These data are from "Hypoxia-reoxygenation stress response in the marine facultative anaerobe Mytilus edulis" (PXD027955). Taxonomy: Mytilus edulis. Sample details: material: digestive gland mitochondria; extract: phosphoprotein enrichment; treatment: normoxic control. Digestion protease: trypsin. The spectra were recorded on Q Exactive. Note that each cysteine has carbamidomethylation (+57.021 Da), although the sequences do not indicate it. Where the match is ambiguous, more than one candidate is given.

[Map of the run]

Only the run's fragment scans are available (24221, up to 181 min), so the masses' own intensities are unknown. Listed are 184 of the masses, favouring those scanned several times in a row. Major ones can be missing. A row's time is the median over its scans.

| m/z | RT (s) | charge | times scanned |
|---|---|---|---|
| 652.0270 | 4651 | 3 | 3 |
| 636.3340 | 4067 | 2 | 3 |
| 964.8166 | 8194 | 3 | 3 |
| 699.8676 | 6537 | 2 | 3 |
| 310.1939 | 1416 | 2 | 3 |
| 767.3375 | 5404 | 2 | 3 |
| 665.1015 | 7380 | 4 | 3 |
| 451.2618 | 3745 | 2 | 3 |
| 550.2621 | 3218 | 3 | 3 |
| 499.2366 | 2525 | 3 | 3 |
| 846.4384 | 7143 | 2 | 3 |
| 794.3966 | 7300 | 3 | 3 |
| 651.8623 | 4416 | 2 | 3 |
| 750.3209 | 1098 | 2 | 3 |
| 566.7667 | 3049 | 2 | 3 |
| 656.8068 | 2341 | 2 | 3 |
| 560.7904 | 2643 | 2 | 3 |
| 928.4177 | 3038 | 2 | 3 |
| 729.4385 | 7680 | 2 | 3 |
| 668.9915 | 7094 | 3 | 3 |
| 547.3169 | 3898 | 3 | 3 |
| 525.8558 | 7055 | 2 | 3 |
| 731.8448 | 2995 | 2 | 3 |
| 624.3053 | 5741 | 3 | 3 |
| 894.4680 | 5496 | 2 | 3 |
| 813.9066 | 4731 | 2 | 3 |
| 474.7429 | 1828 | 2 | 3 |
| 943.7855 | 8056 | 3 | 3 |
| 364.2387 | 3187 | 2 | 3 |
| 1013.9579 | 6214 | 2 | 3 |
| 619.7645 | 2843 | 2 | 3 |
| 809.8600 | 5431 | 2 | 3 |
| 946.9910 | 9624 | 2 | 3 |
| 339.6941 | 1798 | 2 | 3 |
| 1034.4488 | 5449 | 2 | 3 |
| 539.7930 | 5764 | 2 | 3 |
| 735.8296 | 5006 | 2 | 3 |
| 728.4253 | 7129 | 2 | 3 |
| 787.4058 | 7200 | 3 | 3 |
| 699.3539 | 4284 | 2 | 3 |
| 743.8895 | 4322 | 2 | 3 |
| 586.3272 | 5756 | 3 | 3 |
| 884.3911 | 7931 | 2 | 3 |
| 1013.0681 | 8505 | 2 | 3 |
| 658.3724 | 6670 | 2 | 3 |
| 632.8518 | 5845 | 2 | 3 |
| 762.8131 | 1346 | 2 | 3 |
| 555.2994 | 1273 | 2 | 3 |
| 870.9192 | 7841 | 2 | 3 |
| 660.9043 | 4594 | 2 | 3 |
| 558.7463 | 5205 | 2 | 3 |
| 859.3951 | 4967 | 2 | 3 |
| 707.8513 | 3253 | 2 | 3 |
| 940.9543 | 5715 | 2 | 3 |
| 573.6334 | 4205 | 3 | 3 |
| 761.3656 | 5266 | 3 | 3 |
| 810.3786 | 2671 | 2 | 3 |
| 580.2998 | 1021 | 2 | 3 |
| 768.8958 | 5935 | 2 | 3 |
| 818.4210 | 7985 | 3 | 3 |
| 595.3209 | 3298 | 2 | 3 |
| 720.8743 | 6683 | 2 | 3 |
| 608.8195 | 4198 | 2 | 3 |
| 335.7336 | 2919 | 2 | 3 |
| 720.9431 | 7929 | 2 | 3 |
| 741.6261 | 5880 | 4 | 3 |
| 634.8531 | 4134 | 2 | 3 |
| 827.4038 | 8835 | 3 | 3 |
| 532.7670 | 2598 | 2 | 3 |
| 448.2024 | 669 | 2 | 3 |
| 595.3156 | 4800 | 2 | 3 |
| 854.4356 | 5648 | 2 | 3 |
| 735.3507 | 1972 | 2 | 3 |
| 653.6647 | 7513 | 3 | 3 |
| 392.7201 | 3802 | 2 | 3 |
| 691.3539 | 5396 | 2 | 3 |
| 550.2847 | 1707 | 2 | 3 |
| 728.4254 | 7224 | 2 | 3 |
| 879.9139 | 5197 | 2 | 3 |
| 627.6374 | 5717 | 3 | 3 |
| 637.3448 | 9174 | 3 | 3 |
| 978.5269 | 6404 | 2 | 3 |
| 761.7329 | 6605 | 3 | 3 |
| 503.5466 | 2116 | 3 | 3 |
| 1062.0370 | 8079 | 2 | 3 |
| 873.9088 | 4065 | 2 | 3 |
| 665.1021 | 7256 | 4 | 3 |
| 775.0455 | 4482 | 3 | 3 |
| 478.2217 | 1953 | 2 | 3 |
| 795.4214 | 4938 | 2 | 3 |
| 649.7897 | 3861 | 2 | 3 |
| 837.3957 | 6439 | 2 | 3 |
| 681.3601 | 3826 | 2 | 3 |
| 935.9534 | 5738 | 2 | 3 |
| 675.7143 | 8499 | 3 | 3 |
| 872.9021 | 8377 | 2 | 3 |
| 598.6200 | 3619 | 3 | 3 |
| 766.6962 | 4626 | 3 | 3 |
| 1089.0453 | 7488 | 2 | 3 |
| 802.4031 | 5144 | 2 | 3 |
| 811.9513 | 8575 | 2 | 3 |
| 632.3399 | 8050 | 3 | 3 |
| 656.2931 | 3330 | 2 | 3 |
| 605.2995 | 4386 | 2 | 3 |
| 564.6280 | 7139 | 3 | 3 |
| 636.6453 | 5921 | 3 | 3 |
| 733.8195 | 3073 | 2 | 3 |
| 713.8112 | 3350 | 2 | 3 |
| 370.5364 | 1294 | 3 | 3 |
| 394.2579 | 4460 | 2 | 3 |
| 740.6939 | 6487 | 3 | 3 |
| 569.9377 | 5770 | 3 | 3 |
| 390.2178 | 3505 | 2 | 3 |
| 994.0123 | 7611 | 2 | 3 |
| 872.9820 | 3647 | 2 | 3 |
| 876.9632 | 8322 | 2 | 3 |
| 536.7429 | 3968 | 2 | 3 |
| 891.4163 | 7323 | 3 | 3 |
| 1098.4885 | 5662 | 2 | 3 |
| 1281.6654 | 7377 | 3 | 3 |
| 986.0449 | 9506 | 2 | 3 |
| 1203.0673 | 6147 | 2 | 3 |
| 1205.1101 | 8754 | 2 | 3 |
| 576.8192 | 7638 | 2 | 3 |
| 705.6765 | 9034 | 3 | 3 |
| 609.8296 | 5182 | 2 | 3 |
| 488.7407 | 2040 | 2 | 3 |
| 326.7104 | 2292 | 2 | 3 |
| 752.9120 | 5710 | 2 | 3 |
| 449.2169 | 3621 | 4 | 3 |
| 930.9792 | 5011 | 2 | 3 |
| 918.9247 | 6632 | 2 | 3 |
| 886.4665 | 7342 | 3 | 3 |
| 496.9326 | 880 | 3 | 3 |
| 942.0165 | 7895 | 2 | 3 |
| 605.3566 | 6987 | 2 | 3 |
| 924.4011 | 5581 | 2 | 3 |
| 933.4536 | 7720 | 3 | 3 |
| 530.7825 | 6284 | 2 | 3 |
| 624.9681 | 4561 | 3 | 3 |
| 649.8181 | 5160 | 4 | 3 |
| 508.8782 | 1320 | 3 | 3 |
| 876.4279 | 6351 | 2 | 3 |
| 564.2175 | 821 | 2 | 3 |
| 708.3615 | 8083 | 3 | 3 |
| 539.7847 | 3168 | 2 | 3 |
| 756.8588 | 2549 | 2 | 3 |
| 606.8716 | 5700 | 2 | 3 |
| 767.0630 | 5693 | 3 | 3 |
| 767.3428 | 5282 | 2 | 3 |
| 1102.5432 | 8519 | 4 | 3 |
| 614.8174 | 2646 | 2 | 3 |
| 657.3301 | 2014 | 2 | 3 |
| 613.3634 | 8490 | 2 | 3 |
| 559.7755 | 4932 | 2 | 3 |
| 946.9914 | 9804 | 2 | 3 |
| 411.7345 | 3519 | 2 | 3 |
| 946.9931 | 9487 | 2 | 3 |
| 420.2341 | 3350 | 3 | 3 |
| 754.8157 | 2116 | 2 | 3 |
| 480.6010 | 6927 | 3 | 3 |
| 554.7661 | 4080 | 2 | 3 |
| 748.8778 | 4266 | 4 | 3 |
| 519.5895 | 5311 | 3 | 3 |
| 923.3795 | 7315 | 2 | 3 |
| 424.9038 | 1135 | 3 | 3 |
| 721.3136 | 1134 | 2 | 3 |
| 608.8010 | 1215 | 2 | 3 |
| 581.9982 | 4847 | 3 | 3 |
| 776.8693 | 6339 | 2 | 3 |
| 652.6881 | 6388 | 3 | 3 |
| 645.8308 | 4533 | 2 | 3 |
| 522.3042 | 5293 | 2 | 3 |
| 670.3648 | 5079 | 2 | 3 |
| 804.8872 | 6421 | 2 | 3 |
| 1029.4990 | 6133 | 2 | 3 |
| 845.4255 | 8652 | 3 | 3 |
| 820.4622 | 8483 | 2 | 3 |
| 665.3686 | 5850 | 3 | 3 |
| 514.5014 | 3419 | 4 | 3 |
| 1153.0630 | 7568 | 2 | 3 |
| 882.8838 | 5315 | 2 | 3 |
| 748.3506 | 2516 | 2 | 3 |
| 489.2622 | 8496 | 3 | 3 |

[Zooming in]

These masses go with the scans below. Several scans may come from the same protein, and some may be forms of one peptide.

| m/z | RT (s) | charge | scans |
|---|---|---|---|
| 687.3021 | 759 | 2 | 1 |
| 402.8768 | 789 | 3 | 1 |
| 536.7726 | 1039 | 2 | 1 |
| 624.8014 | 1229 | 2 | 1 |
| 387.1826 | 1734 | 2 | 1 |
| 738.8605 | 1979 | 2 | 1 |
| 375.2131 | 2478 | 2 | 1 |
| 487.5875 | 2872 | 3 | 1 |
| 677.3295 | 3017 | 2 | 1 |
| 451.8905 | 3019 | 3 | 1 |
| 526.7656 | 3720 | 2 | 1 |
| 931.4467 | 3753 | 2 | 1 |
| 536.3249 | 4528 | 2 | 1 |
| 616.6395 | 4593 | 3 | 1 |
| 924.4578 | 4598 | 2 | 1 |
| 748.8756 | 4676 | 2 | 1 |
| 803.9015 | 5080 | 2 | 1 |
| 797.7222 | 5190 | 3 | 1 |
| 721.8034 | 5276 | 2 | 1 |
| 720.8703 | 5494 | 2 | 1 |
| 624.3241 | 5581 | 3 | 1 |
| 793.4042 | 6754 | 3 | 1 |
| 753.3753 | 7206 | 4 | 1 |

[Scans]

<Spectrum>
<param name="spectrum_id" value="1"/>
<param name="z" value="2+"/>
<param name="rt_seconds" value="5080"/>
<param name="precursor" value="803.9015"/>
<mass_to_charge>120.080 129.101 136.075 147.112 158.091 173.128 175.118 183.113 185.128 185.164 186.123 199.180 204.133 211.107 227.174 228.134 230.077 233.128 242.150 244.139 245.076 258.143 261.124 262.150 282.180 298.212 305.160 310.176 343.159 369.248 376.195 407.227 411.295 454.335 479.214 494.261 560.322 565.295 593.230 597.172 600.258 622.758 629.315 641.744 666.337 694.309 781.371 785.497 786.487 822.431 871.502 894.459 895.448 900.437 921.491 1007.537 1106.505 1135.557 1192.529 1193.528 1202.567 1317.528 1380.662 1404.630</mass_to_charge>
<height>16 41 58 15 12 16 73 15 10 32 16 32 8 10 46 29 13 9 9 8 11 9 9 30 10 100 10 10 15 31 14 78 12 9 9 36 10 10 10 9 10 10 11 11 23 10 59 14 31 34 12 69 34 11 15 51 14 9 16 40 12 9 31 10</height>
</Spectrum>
Marked peaks:
ion	m/z
y1	147.11
y2	310.18
y3	407.23
y4	494.26
y5	565.30
y6	666.34
y7	781.37
y8	894.46
y9	1007.54
b2	228.13
b3	343.16
b5	600.26
y1-H2O	129.10
b2-NH3	211.11
imm. Y	136.08
Suggested sequence: LNDEQLIDTASPYK [very strong, 99%]

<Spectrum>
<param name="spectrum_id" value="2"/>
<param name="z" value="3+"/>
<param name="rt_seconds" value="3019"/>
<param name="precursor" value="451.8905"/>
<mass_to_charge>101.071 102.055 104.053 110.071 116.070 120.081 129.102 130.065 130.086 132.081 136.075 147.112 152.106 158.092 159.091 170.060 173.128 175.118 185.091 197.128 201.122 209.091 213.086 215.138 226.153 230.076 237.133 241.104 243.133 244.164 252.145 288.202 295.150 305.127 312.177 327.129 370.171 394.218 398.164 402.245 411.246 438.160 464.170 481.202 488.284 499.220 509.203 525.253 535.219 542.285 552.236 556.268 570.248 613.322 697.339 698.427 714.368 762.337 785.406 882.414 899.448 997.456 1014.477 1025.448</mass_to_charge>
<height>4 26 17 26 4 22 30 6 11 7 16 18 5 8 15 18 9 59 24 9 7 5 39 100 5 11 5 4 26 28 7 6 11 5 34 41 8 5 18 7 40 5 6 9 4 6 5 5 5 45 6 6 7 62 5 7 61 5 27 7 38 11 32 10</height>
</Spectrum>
Marked peaks:
ion	m/z
y1	175.12
y2	312.18
y3	411.25
y4	542.29
y5	613.32
y6	714.37
y7	785.41
y8	899.45
y9	1014.48
y10^2	556.27
b2	243.13
y1-NH3	158.09
y2-NH3	295.15
y3-NH3	394.22
y6-NH3	697.34
y8-NH3	882.41
y9-NH3	997.46
a2	215.14
int PD-CO	185.09
int PD	213.09
int DN	230.08
int VH	237.13
int PDN	327.13
int PDNA	398.16
int PDNATA	570.25
imm. E	102.06
imm. M	104.05
imm. H	110.07
Suggested sequence: LEPDNATAMVHR [very strong, 99%]

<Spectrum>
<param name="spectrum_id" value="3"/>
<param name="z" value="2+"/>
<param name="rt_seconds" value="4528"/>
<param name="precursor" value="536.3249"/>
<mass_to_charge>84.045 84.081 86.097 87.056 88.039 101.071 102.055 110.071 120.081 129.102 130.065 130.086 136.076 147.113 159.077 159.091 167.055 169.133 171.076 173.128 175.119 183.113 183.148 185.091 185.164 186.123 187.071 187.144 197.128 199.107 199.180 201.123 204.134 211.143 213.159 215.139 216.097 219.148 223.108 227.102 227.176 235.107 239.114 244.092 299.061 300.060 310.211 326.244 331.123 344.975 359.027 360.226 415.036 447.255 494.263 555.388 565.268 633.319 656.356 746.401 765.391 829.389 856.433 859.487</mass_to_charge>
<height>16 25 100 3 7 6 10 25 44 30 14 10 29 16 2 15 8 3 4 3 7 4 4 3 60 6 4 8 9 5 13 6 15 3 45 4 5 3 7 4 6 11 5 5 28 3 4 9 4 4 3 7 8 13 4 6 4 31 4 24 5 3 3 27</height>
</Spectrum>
Marked peaks:
ion	m/z
y1	147.11
y2	204.13
y4	360.23
y5	447.26
y7	633.32
y8	746.40
y9	859.49
b2	213.16
b3	326.24
y1-H2O	129.10
y1-NH3	130.09
y2-H2O	186.12
a2	185.16
int GE-CO	159.08
int GE	187.07
int LL-CO	199.18
int LL	227.18
int GESG	331.12
imm. E-H2O	84.05
imm. K-NH3	84.08
imm. L/I	86.10
imm. E	102.06
Suggested sequence: LVLLGESGVGK [very strong, 99%]

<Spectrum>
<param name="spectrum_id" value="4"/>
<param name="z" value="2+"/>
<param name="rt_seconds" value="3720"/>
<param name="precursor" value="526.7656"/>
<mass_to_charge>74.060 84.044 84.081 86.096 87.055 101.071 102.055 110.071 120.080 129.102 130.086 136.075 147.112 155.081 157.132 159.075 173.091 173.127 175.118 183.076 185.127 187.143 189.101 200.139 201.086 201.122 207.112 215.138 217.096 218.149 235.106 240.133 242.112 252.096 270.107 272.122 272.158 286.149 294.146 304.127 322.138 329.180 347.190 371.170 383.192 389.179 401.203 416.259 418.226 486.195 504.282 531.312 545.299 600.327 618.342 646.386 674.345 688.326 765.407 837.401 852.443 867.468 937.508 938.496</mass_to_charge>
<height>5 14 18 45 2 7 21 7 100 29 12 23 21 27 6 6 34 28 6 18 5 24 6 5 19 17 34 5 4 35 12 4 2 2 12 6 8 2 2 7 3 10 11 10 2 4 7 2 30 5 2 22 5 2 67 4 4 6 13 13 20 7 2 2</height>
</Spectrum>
Marked peaks:
ion	m/z
y1	147.11
y2	218.15
y3	347.19
y4	418.23
y5	531.31
y6	618.34
y7	765.41
y8	852.44
b2	201.09
y1-H2O	129.10
y1-NH3	130.09
y2-H2O	200.14
y2-NH3	201.12
y3-H2O	329.18
y4-NH3	401.20
y6-H2O	600.33
b2-H2O	183.08
b3-H2O	270.11
b7-H2O	688.33
a1	102.06
a2	173.09
int LA-CO	157.13
int AS	159.08
int LA	185.13
int SF-CO	207.11
int SF-H2O	217.10
int SF	235.11
int AEA	272.12
int SLA	272.16
int SFS-H2O	304.13
int SFS	322.14
imm. E-H2O	84.04
imm. K-NH3	84.08
imm. L/I	86.10
imm. F	120.08
Suggested sequence: EASFSLAEAK [very strong, 99%]

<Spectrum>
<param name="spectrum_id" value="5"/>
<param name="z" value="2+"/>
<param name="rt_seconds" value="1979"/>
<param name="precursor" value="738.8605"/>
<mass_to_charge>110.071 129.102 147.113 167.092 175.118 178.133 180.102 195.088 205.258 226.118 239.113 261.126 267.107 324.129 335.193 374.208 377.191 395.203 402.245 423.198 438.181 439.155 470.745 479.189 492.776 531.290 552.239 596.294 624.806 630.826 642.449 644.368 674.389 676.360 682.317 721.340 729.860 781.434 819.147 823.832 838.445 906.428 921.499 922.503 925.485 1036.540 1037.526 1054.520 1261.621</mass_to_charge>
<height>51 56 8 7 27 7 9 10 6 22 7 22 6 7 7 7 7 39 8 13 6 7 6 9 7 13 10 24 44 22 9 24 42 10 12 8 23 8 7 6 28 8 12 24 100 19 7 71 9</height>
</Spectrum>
Marked peaks:
ion	m/z
y1	175.12
y3	402.25
y4	531.29
y5	644.37
y6	781.43
y7	838.45
y8	925.49
y9	1054.52
y10^2	596.29
y11^2	624.81
y12^2	682.32
b4	423.20
b5	552.24
a4	395.20
parent-H2O^2	729.86
int GH-CO	167.09
int GH	195.09
int HE-CO	239.11
int HE	267.11
int GHE	324.13
int DGHE	439.16
imm. H	110.07
Suggested sequence: LDGHESGHIENIR [very strong, 99%]

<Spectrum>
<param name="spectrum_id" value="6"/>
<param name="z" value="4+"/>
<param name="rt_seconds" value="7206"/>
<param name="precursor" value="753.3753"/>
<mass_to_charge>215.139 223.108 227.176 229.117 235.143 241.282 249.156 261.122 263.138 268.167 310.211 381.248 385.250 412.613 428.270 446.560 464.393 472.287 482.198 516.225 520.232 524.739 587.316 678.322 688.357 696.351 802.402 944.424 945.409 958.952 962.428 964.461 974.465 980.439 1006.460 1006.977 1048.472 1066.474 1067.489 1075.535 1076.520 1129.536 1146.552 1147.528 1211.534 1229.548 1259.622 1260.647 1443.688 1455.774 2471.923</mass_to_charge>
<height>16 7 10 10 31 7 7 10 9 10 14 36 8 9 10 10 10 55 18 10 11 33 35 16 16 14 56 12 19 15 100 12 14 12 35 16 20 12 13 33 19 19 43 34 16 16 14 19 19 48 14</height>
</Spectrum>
Marked peaks:
ion	m/z
y3	385.25
y4	472.29
y5	587.32
y6	688.36
y7	802.40
y8	962.43
y9	1075.54
y10	1146.55
y11	1259.62
y13	1455.77
b4	482.20
b6	678.32
b10	1066.47
b11	1229.55
y8-H2O	944.42
y8-NH3	945.41
y10-NH3	1129.54
b10-H2O	1048.47
b10-H2O^2	524.74
b11-H2O	1211.53
int YV-CO	235.14
int YV	263.14
int IPV	310.21
int PVIA	381.25
Suggested sequence: TDHQPVTEASYVNIPVIALCNTDSPLR [very strong, 99%]

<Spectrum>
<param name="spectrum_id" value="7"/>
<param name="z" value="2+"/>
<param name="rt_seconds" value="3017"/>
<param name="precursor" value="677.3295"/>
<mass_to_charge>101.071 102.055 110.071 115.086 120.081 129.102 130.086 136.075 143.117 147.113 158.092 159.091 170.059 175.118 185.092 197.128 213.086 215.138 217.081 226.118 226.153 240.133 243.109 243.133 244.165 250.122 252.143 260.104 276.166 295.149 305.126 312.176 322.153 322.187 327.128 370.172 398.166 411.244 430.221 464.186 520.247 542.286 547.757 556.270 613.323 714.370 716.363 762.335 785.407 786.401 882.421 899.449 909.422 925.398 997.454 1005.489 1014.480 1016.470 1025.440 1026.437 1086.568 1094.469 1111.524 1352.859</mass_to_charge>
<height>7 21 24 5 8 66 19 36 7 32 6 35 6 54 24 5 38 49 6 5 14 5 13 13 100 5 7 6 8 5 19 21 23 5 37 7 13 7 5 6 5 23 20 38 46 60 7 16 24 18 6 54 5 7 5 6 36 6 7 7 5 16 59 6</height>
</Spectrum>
The same neutral mass as scan 2, at another charge and at about the same time. Recurring here: that scan's y3, y4, y5, y6, y7, y8, y9 and y10^2.
Marked peaks:
ion	m/z
y1	175.12
y2	312.18
y3	411.24
y4	542.29
y5	613.32
y6	714.37
y7	785.41
y8	899.45
y9	1014.48
y10	1111.52
y10^2	556.27
b2	243.13
y1-NH3	158.09
y2-NH3	295.15
y8-NH3	882.42
y9-NH3	997.45
y10-NH3^2	547.76
b9-H2O	925.40
a2	215.14
int PD-CO	185.09
int PD	213.09
int PDN	327.13
int PDNA	398.17
imm. E	102.06
imm. H	110.07
Suggested sequence: LEPDNATAMVHR [very strong, 99%]

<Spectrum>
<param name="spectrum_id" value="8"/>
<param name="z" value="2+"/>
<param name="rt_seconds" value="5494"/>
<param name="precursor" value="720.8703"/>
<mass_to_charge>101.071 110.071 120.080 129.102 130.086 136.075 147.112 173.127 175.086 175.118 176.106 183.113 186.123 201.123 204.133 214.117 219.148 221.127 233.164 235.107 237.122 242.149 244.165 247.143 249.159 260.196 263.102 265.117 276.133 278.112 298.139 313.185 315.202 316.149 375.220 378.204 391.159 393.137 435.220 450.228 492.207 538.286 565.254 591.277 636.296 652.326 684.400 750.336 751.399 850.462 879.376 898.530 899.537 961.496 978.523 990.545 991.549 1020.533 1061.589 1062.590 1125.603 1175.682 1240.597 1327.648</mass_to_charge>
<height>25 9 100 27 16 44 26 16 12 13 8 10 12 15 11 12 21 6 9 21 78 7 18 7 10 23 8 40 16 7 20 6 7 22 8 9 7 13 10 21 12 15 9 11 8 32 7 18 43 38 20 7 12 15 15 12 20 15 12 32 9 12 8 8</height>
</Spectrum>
Marked peaks:
ion	m/z
y1	147.11
y2	260.20
y3	375.22
y4	538.29
y5	652.33
y6	751.40
y7	850.46
y8	978.52
y11	1327.65
b2	201.12
b3	316.15
b5	591.28
y1-H2O	129.10
y1-NH3	130.09
y8-NH3	961.50
b2-H2O	183.11
b3-H2O	298.14
a2	173.13
int VN-CO	186.12
int VN	214.12
int DF-CO	235.11
int DF	263.10
int FQ	276.13
int NY	278.11
int VVN	313.19
int DFQ	391.16
int NYD	393.14
int VNYD	492.21
imm. Q	101.07
imm. F	120.08
imm. Y	136.08
Suggested sequence: LSDFQVVNYDIK [very strong, 99%]
Likely co-fragmented peptide: IFDPTM[Oxidation]SVCNVENADSSTR (3+), giving y1 175.12, y4 450.23, y5 565.25, y6 636.30, y7 750.34, y8 879.38

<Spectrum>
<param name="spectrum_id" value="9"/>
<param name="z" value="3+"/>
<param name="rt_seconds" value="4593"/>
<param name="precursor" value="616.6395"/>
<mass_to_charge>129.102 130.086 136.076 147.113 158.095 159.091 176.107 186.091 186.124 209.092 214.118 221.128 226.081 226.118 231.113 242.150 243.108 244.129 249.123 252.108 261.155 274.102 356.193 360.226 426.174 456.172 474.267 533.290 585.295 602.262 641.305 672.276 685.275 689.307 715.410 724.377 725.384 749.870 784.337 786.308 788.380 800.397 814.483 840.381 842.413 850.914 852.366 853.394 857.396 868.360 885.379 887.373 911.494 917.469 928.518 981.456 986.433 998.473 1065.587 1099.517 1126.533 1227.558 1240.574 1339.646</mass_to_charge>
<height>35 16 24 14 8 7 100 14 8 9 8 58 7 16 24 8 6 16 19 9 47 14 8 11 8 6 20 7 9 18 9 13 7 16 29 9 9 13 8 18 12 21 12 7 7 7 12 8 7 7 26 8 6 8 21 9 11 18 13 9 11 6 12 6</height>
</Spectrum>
Marked peaks:
ion	m/z
y1	147.11
y2	261.16
y3	360.23
y4	474.27
y6	715.41
y7	814.48
y8	928.52
y9	1065.59
y9^2	533.29
y13^2	749.87
y14^2	800.40
y15^2	850.91
b2	249.12
y1-H2O	129.10
y1-NH3	130.09
y2-NH3	244.13
y5-NH3	585.30
y8-NH3	911.49
b2-H2O	231.11
a2	221.13
int TGD	274.10
int LQN	356.19
Suggested sequence: FTTGDFNHNVLQNVNK [very strong, 99%]

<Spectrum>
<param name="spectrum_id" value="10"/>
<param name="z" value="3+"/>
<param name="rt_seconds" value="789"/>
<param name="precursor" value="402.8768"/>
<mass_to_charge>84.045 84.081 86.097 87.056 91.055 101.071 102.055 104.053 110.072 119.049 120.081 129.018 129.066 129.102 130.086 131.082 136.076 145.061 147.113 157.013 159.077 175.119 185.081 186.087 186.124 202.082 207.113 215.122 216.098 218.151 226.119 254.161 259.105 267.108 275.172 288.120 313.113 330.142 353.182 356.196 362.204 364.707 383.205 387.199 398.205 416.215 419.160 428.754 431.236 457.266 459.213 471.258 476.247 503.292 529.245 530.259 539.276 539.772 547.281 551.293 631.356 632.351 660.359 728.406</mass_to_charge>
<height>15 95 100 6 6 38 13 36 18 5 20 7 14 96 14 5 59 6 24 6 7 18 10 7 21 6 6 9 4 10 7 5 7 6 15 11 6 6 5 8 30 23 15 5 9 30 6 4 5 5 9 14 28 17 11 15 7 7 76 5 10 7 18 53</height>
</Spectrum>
Marked peaks:
ion	m/z
y1	147.11
y2	218.15
y3	275.17
y4	362.20
y5	476.25
y6	547.28
b4	416.22
y1-H2O	129.10
y1-NH3	130.09
y6-NH3	530.26
y8-H2O^2	387.20
b4-H2O	398.21
b5-H2O	529.25
int SGA	216.10
int NSG	259.11
int SAE	288.12
int ANSG	330.14
int SAEM	419.16
imm. E-H2O	84.05
imm. K-NH3	84.08
imm. L/I	86.10
imm. N	87.06
imm. E	102.06
imm. M	104.05
Suggested sequence: KSAEMIANSGAK [very strong, 99%]

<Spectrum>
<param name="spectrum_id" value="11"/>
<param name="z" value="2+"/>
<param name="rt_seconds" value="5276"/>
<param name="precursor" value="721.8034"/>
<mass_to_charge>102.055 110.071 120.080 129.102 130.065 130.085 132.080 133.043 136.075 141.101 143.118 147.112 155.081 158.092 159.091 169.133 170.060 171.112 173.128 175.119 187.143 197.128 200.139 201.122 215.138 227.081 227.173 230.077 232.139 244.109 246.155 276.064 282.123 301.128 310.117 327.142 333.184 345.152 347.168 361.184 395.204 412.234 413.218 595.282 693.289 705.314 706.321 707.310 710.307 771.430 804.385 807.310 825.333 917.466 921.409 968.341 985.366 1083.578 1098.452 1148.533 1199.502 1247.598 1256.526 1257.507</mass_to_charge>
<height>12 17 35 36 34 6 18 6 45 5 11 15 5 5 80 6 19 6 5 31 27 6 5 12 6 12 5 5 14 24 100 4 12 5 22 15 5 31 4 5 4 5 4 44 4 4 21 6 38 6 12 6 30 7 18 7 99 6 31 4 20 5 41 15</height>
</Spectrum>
Marked peaks:
ion	m/z
y1	175.12
y2	246.16
y3	361.18
y5	595.28
y6	710.31
y7	825.33
y8	985.37
y9	1098.45
y10	1199.50
y11	1256.53
b2	244.11
b3	345.15
y1-NH3	158.09
y6-NH3	693.29
y8-NH3	968.34
b3-H2O	327.14
int TI-CO	187.14
int TI-H2O	197.13
int TI	215.14
int CD	276.06
imm. F	120.08
imm. C(cam)	133.04
imm. W	159.09
Suggested sequence: WGTICDDSFDAR [very strong, 99%]

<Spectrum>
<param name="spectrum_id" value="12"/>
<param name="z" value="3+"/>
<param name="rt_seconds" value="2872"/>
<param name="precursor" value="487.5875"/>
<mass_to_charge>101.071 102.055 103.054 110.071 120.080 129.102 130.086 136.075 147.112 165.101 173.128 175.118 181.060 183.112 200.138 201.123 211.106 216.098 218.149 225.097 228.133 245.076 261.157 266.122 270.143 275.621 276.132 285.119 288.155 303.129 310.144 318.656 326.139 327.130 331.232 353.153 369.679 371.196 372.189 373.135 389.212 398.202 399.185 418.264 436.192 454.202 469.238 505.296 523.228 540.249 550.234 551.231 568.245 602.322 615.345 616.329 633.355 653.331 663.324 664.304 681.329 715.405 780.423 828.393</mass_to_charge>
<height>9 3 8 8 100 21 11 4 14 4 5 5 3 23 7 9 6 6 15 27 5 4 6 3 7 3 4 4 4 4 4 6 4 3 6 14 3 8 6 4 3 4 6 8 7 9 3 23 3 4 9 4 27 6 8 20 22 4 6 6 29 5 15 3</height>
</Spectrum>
Marked peaks:
ion	m/z
y1	147.11
y2	218.15
y3	331.23
y4	418.26
y5	505.30
y6	633.36
y7	780.42
b2	225.10
b3	353.15
b4	454.20
b5	568.25
b6	681.33
b7	828.39
y1-H2O	129.10
y1-NH3	130.09
y2-H2O	200.14
y2-NH3	201.12
y6-H2O	615.35
y6-NH3	616.33
b4-H2O	436.19
b5-H2O	550.23
b5-H2O^2	275.62
b6-H2O	663.32
b6-NH3	664.30
a5	540.25
a6	653.33
int TN	216.10
int NL	228.13
int LF	261.16
int HQ	266.12
int SSL-H2O	270.14
int FQ	276.13
int QSS-H2O	285.12
int SSL	288.16
int QSS	303.13
imm. Q	101.07
imm. H	110.07
imm. F	120.08
Suggested sequence: SHQTNLFQSSLAK [very strong, 99%]

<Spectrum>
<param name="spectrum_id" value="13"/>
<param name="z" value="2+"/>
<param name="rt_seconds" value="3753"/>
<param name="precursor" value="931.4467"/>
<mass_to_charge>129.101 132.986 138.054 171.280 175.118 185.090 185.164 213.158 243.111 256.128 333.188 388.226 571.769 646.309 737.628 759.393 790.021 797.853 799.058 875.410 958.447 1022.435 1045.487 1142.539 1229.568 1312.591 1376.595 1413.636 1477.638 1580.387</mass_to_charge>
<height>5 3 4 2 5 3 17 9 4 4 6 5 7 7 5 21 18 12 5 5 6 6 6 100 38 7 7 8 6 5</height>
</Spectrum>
Marked peaks:
ion	m/z
y1	175.12
y3	388.23
y5	646.31
y6	759.39
y9	1045.49
y10	1142.54
y10^2	571.77
y11	1229.57
y12	1376.60
y13	1477.64
b2	213.16
a2	185.16
int SP	185.09
Suggested sequence: IVATTM[Oxidation]SPGNDIEENVR [very strong, 99%]

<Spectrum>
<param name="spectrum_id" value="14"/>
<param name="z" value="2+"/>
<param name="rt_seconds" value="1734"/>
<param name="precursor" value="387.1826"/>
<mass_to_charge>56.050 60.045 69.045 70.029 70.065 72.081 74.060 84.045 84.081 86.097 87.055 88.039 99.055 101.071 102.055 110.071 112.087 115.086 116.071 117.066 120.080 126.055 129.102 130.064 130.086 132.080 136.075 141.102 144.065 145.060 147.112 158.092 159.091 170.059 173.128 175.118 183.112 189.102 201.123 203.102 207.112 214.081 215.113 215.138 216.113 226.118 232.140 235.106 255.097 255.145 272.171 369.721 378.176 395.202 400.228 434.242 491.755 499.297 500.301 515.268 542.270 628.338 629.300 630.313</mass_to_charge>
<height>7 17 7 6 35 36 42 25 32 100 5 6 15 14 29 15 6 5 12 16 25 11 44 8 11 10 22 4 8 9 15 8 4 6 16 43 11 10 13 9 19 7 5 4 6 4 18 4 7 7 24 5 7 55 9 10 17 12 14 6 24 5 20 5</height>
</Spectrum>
Marked peaks:
ion	m/z
y1	175.12
y2	232.14
y3	395.20
y4	542.27
y5	629.30
b2	145.06
y1-NH3	158.09
y2-NH3	215.11
b3-H2O	214.08
a2	117.07
parent-H2O^2	378.18
imm. S	60.05
imm. R-NH3	112.09
imm. F	120.08
imm. Y	136.08
Suggested sequence: GSSFYGR [very strong, 99%]

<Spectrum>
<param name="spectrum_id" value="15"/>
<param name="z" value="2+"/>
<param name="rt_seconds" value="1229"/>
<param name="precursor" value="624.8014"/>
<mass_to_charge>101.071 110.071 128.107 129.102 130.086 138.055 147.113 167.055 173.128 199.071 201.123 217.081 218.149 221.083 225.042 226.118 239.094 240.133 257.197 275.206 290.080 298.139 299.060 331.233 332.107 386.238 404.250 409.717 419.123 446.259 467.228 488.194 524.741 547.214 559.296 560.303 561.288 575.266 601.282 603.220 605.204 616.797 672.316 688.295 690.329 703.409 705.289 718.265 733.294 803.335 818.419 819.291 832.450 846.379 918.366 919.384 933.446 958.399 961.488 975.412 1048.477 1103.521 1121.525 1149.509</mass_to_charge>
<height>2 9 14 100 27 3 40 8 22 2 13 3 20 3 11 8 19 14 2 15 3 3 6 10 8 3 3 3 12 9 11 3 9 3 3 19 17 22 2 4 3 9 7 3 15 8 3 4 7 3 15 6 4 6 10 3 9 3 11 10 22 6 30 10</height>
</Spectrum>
Marked peaks:
ion	m/z
y1	147.11
y2	218.15
y3	331.23
y4	446.26
y5	561.29
y6	690.33
y7	818.42
y7^2	409.72
y8	933.45
y8^2	467.23
y9	1048.48
y9^2	524.74
y10^2	575.27
b2	201.12
b7	803.34
b8	918.37
y1-H2O	129.10
y1-NH3	130.09
y6-H2O	672.32
b3-H2O	298.14
a2	173.13
int TD-H2O	199.07
int TD	217.08
int TDD	332.11
int DDKE	488.19
Suggested sequence: VTDDKEDDLAK [very strong, 99%]

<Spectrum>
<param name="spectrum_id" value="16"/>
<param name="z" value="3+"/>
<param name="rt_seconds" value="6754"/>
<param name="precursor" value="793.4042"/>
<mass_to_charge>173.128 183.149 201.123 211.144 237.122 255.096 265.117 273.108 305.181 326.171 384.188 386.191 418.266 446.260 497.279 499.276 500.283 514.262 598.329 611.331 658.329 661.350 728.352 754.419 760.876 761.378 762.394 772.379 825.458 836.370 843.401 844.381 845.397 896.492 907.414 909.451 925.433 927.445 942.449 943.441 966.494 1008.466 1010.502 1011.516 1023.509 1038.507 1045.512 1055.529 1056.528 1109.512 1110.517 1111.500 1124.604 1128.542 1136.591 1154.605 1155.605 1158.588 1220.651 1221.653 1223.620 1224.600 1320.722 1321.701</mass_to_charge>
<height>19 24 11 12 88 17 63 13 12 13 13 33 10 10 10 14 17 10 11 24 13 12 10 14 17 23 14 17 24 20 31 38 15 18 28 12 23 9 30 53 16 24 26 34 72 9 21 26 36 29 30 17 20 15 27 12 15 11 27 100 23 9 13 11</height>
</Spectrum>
Marked peaks: nothing assigned
Suggested sequence: unidentified

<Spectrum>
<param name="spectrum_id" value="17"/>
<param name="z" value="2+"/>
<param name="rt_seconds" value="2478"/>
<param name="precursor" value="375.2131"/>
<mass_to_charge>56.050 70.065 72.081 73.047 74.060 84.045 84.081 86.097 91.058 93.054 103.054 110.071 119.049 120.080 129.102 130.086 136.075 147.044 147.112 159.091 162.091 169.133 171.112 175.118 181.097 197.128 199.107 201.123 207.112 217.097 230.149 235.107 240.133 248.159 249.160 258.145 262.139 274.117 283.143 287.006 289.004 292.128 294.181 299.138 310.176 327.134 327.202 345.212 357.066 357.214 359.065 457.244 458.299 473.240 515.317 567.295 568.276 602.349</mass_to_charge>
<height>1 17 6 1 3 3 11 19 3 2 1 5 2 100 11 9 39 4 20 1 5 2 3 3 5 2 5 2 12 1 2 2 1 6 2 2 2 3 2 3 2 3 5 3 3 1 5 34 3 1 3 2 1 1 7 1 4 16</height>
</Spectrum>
Marked peaks:
ion	m/z
y1	147.11
y2	248.16
y3	345.21
y4	458.30
y5	515.32
y6	602.35
b2	235.11
b3	292.13
y1-H2O	129.10
y1-NH3	130.09
y2-H2O	230.15
y3-H2O	327.20
y5-H2O^2	249.16
b2-H2O	217.10
b3-H2O	274.12
a2	207.11
int GL	171.11
int PT-H2O	181.10
int PT	199.11
int SGL-H2O	240.13
int SGL	258.15
imm. P	70.07
imm. T	74.06
imm. K-NH3	84.08
imm. L/I	86.10
imm. F	120.08
Suggested sequence: FSGLPTK [very strong, 99%]

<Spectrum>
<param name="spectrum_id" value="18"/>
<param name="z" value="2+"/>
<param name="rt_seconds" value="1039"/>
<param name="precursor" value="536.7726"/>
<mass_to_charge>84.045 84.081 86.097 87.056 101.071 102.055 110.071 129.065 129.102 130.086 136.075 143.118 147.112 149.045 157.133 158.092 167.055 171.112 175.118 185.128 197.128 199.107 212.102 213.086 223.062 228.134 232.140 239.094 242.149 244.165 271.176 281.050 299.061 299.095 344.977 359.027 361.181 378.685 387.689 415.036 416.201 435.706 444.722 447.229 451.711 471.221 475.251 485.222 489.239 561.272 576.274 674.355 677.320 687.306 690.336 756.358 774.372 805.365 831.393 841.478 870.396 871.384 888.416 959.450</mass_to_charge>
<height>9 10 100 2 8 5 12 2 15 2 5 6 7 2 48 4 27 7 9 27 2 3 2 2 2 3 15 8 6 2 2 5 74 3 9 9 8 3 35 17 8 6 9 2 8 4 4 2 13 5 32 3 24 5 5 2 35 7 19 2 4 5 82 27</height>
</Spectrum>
Marked peaks:
ion	m/z
y1	175.12
y2	232.14
y3	361.18
y4	489.24
y5	576.27
y6	677.32
y7	774.37
y7^2	387.69
y8	831.39
y8^2	416.20
y9	888.42
y10	959.45
b2	185.13
b3	242.15
y1-NH3	158.09
y7-H2O	756.36
y7-H2O^2	378.69
y9-H2O	870.40
y9-NH3	871.38
y9-H2O^2	435.71
y10-H2O^2	471.22
a2	157.13
int AG	129.07
int PT-CO	171.11
int PT	199.11
int GGP	212.10
imm. E-H2O	84.05
imm. L/I	86.10
imm. Q	101.07
imm. E	102.06
Suggested sequence: LAGGPTSQEGR [very strong, 99%]

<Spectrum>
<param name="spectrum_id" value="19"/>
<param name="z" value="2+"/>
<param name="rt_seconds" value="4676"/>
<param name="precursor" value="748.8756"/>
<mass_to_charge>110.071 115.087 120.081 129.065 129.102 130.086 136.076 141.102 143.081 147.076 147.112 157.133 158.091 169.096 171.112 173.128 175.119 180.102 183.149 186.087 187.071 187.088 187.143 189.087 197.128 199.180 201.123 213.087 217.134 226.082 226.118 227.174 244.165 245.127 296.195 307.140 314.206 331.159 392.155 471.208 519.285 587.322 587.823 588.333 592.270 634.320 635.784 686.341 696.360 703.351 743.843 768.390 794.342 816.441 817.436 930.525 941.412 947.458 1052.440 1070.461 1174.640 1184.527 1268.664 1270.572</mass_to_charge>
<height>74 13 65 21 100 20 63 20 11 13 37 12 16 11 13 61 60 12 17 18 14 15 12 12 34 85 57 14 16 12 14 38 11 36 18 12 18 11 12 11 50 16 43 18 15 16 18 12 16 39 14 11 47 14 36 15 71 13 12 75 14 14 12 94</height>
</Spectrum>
Marked peaks:
ion	m/z
y1	175.12
y4	519.29
y5	634.32
y6	794.34
y7	941.41
y7^2	471.21
y8	1070.46
y9^2	592.27
y10	1270.57
y10^2	635.78
b2	227.17
b3	314.21
y1-NH3	158.09
y8-H2O	1052.44
b3-H2O	296.20
a2	199.18
int DSK	331.16
imm. F	120.08
Suggested sequence: LLSLEFCDSKER [very strong, 99%]

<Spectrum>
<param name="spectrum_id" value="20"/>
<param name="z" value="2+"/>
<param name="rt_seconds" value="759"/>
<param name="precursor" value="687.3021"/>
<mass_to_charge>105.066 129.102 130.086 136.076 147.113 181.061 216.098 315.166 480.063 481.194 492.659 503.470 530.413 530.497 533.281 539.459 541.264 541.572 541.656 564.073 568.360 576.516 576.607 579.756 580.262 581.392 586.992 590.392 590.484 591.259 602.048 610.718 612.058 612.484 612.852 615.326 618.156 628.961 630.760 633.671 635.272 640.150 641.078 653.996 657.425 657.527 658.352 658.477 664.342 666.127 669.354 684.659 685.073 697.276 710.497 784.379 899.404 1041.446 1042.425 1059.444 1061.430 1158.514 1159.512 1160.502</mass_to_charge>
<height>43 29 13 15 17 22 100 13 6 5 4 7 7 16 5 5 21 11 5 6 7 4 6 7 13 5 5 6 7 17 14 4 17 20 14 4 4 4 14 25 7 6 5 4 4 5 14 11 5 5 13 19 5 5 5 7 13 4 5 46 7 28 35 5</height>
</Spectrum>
Marked peaks:
ion	m/z
y1	147.11
y5	541.26
y6	669.35
y7	784.38
y8	899.40
y9	1059.44
y10	1158.51
y10^2	579.76
b2	216.10
b3	315.17
y1-H2O	129.10
y1-NH3	130.09
y9-H2O	1041.45
y9-NH3	1042.43
y11-NH3^2	635.27
imm. Y	136.08
y10 iso1	1159.51
Suggested sequence: SQVCDDKGSSYK [very strong, 99%]

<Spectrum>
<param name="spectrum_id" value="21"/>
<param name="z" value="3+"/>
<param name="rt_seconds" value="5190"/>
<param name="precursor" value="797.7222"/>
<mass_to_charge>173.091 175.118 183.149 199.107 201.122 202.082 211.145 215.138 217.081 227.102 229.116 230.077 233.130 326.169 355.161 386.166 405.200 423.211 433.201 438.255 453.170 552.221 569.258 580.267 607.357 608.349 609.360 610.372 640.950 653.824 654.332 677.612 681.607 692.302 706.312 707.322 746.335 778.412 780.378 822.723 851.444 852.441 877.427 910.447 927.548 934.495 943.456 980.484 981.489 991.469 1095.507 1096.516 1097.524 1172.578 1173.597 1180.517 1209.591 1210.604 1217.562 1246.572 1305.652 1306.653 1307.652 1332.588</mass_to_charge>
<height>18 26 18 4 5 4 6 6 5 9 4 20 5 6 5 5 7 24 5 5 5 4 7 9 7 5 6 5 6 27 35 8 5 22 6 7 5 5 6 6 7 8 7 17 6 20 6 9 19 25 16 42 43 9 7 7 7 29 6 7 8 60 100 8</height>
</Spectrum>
Marked peaks: nothing assigned
Suggested sequence: no confident match

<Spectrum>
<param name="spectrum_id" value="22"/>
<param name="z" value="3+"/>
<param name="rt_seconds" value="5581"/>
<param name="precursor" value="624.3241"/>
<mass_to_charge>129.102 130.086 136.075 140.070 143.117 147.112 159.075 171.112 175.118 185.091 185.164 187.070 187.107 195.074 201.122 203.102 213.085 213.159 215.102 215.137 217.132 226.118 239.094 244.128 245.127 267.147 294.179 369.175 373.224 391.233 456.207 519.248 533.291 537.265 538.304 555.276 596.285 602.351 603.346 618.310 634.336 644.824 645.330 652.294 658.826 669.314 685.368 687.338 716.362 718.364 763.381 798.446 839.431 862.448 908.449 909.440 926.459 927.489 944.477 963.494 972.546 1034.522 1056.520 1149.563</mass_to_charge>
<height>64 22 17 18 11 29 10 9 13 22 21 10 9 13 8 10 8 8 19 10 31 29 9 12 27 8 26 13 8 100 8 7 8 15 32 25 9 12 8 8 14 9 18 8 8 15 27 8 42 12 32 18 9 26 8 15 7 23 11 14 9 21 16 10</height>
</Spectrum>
Marked peaks:
ion	m/z
y1	147.11
y2	294.18
y3	391.23
y4	538.30
y5	685.37
y6	798.45
y7	927.49
y8	1056.52
b6	687.34
b8	944.48
b9^2	537.27
y1-H2O	129.10
y1-NH3	130.09
y3-H2O	373.22
y14-H2O^2	862.45
b2-H2O	213.09
b4-H2O	456.21
b5-H2O	555.28
b6-H2O	669.31
b8-H2O	926.46
b11-NH3^2	658.83
a2	203.10
parent-H2O^3	618.31
Suggested sequence: ETDKVNKEELFFPFK [very strong, 99%]

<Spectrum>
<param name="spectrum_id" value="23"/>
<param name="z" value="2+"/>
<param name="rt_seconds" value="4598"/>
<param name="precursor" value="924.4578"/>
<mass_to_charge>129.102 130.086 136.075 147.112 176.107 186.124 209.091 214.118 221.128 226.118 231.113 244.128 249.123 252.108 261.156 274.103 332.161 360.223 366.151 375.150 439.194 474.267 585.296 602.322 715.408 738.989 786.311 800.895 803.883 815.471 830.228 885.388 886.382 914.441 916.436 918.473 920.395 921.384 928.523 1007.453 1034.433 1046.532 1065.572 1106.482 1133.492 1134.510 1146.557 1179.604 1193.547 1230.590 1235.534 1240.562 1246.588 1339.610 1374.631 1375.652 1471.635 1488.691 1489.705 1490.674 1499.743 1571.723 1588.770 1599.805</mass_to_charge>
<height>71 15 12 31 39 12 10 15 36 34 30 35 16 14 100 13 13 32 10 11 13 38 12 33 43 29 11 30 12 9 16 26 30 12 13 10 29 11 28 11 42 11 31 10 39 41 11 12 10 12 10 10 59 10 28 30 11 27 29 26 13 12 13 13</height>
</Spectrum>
The same neutral mass as scan 9, in a different charge state and at about the same time. Recurring here: scan 9's b2, y1, y2, y3, y4, y6, y8 and y9.
Marked peaks:
ion	m/z
y1	147.11
y2	261.16
y3	360.22
y4	474.27
y5	602.32
y6	715.41
y8	928.52
y9	1065.57
y10	1179.60
y14	1599.81
b2	249.12
b8	920.40
b9	1034.43
b10	1133.49
b11	1246.59
b12	1374.63
b13	1488.69
y1-H2O	129.10
y1-NH3	130.09
y2-NH3	244.13
y5-NH3	585.30
b2-H2O	231.11
b3-H2O	332.16
b13-NH3	1471.64
a2	221.13
int NV-CO	186.12
int NV	214.12
int NH	252.11
int TGD	274.10
int NHN	366.15
int TTGD	375.15
b13 iso1	1489.71
Suggested sequence: FTTGDFNHNVLQNVNK [very strong, 99%]

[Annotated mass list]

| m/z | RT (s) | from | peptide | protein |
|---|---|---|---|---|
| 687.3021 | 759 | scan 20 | SQVCDDKGSSYK | TGFBI (A0A8S3VGV7) |
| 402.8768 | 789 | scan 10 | KSAEMIANSGAK | TOM70 (A0A8S3U2T2) |
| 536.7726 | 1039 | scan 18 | LAGGPTSQEGR | Soluble scavenger receptor cysteine-rich domain-containing protein SSC5D,Neurotrypsin (A0A8S3TVN9) |
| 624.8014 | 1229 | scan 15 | VTDDKEDDLAK | PH-4 (A0A8S3U984) |
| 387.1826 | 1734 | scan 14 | GSSFYGR | Soluble scavenger receptor cysteine-rich domain-containing protein SSC5D,Neurotrypsin (A0A8S3TVN9) |
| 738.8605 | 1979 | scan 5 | LDGHESGHIENIR | PH-4 (A0A8S3U984) |
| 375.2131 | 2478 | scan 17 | FSGLPTK | MTX (A0A8S3RNG1) |
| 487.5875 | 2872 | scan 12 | SHQTNLFQSSLAK | MTX (A0A8S3RNG1) |
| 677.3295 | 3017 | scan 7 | LEPDNATAMVHR | TOM70 (A0A8S3U2T2) |
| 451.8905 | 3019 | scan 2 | LEPDNATAMVHR | TOM70 (A0A8S3U2T2) |
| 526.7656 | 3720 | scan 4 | EASFSLAEAK | ATPeV1D (A0A8S3UEZ0) |
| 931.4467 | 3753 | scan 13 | IVATTM[Oxidation]SPGNDIEENVR | Rab5 (A0A8S3SR47) |
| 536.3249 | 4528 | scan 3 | LVLLGESGVGK | Rab5 (A0A8S3SR47) |
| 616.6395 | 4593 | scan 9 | FTTGDFNHNVLQNVNK | ATPeV1D (A0A8S3UEZ0) |
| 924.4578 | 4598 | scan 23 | FTTGDFNHNVLQNVNK | ATPeV1D (A0A8S3UEZ0) |
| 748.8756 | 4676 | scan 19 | LLSLEFCDSKER | Small ribosomal subunit protein uS15m (A0A8S3S193) |
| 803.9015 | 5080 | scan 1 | LNDEQLIDTASPYK | TGFBI (A0A8S3VGV7) |
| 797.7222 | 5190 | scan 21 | not assigned | - |
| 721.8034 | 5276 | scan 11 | WGTICDDSFDAR | Soluble scavenger receptor cysteine-rich domain-containing protein SSC5D,Neurotrypsin (A0A8S3TVN9) |
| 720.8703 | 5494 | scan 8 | LSDFQVVNYDIK | PH-4 (A0A8S3U984) |
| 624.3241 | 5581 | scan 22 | ETDKVNKEELFFPFK | Small ribosomal subunit protein uS15m (A0A8S3S193) |
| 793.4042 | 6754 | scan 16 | not assigned | - |
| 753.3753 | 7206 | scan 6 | TDHQPVTEASYVNIPVIALCNTDSPLR | Small ribosomal subunit protein uS2 (A0A8S3QVR3) |

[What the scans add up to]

- Scans 1 and 20: 2 peptides of TGFBI (MEDL_67312, A0A8S3VGV7). These scans cover residues 136-147 and 282-295 of its 781 residues.
- Scans 2, 7 and 10: 2 peptides of TOM70 (MEDL_47687, A0A8S3U2T2). These scans cover residues 244-255 and 306-317 of its 415 residues.
- Scans 3 and 13: 2 peptides of Rab5 (MEDL_33987, A0A8S3SR47). These scans cover residues 23-33 and 182-198 of its 209 residues.
- Scans 4, 9 and 23: 2 peptides of ATPeV1D (MEDL_53094, A0A8S3UEZ0). These scans cover residues 64-89 of its 251 residues.
- Scans 5, 8 and 15: 3 peptides of PH-4 (MEDL_52365, A0A8S3U984). These scans cover residues 50-62, 235-246 and 363-373 of its 393 residues.
- Scans 11, 14 and 18: 3 peptides of Soluble scavenger receptor cysteine-rich domain-containing protein SSC5D,Neurotrypsin (MEDL_49988, A0A8S3TVN9). These scans cover residues 270-281, 518-528 and 677-683 of its 739 residues.
- Scans 12 and 17: 2 peptides of MTX (MEDL_23871, A0A8S3RNG1). These scans cover residues 33-39 and 43-55 of its 286 residues.
- Scans 19 and 22: 2 peptides of Small ribosomal subunit protein uS15m (MEDL_26192, A0A8S3S193). These scans cover residues 86-100 and 115-126 of its 323 residues.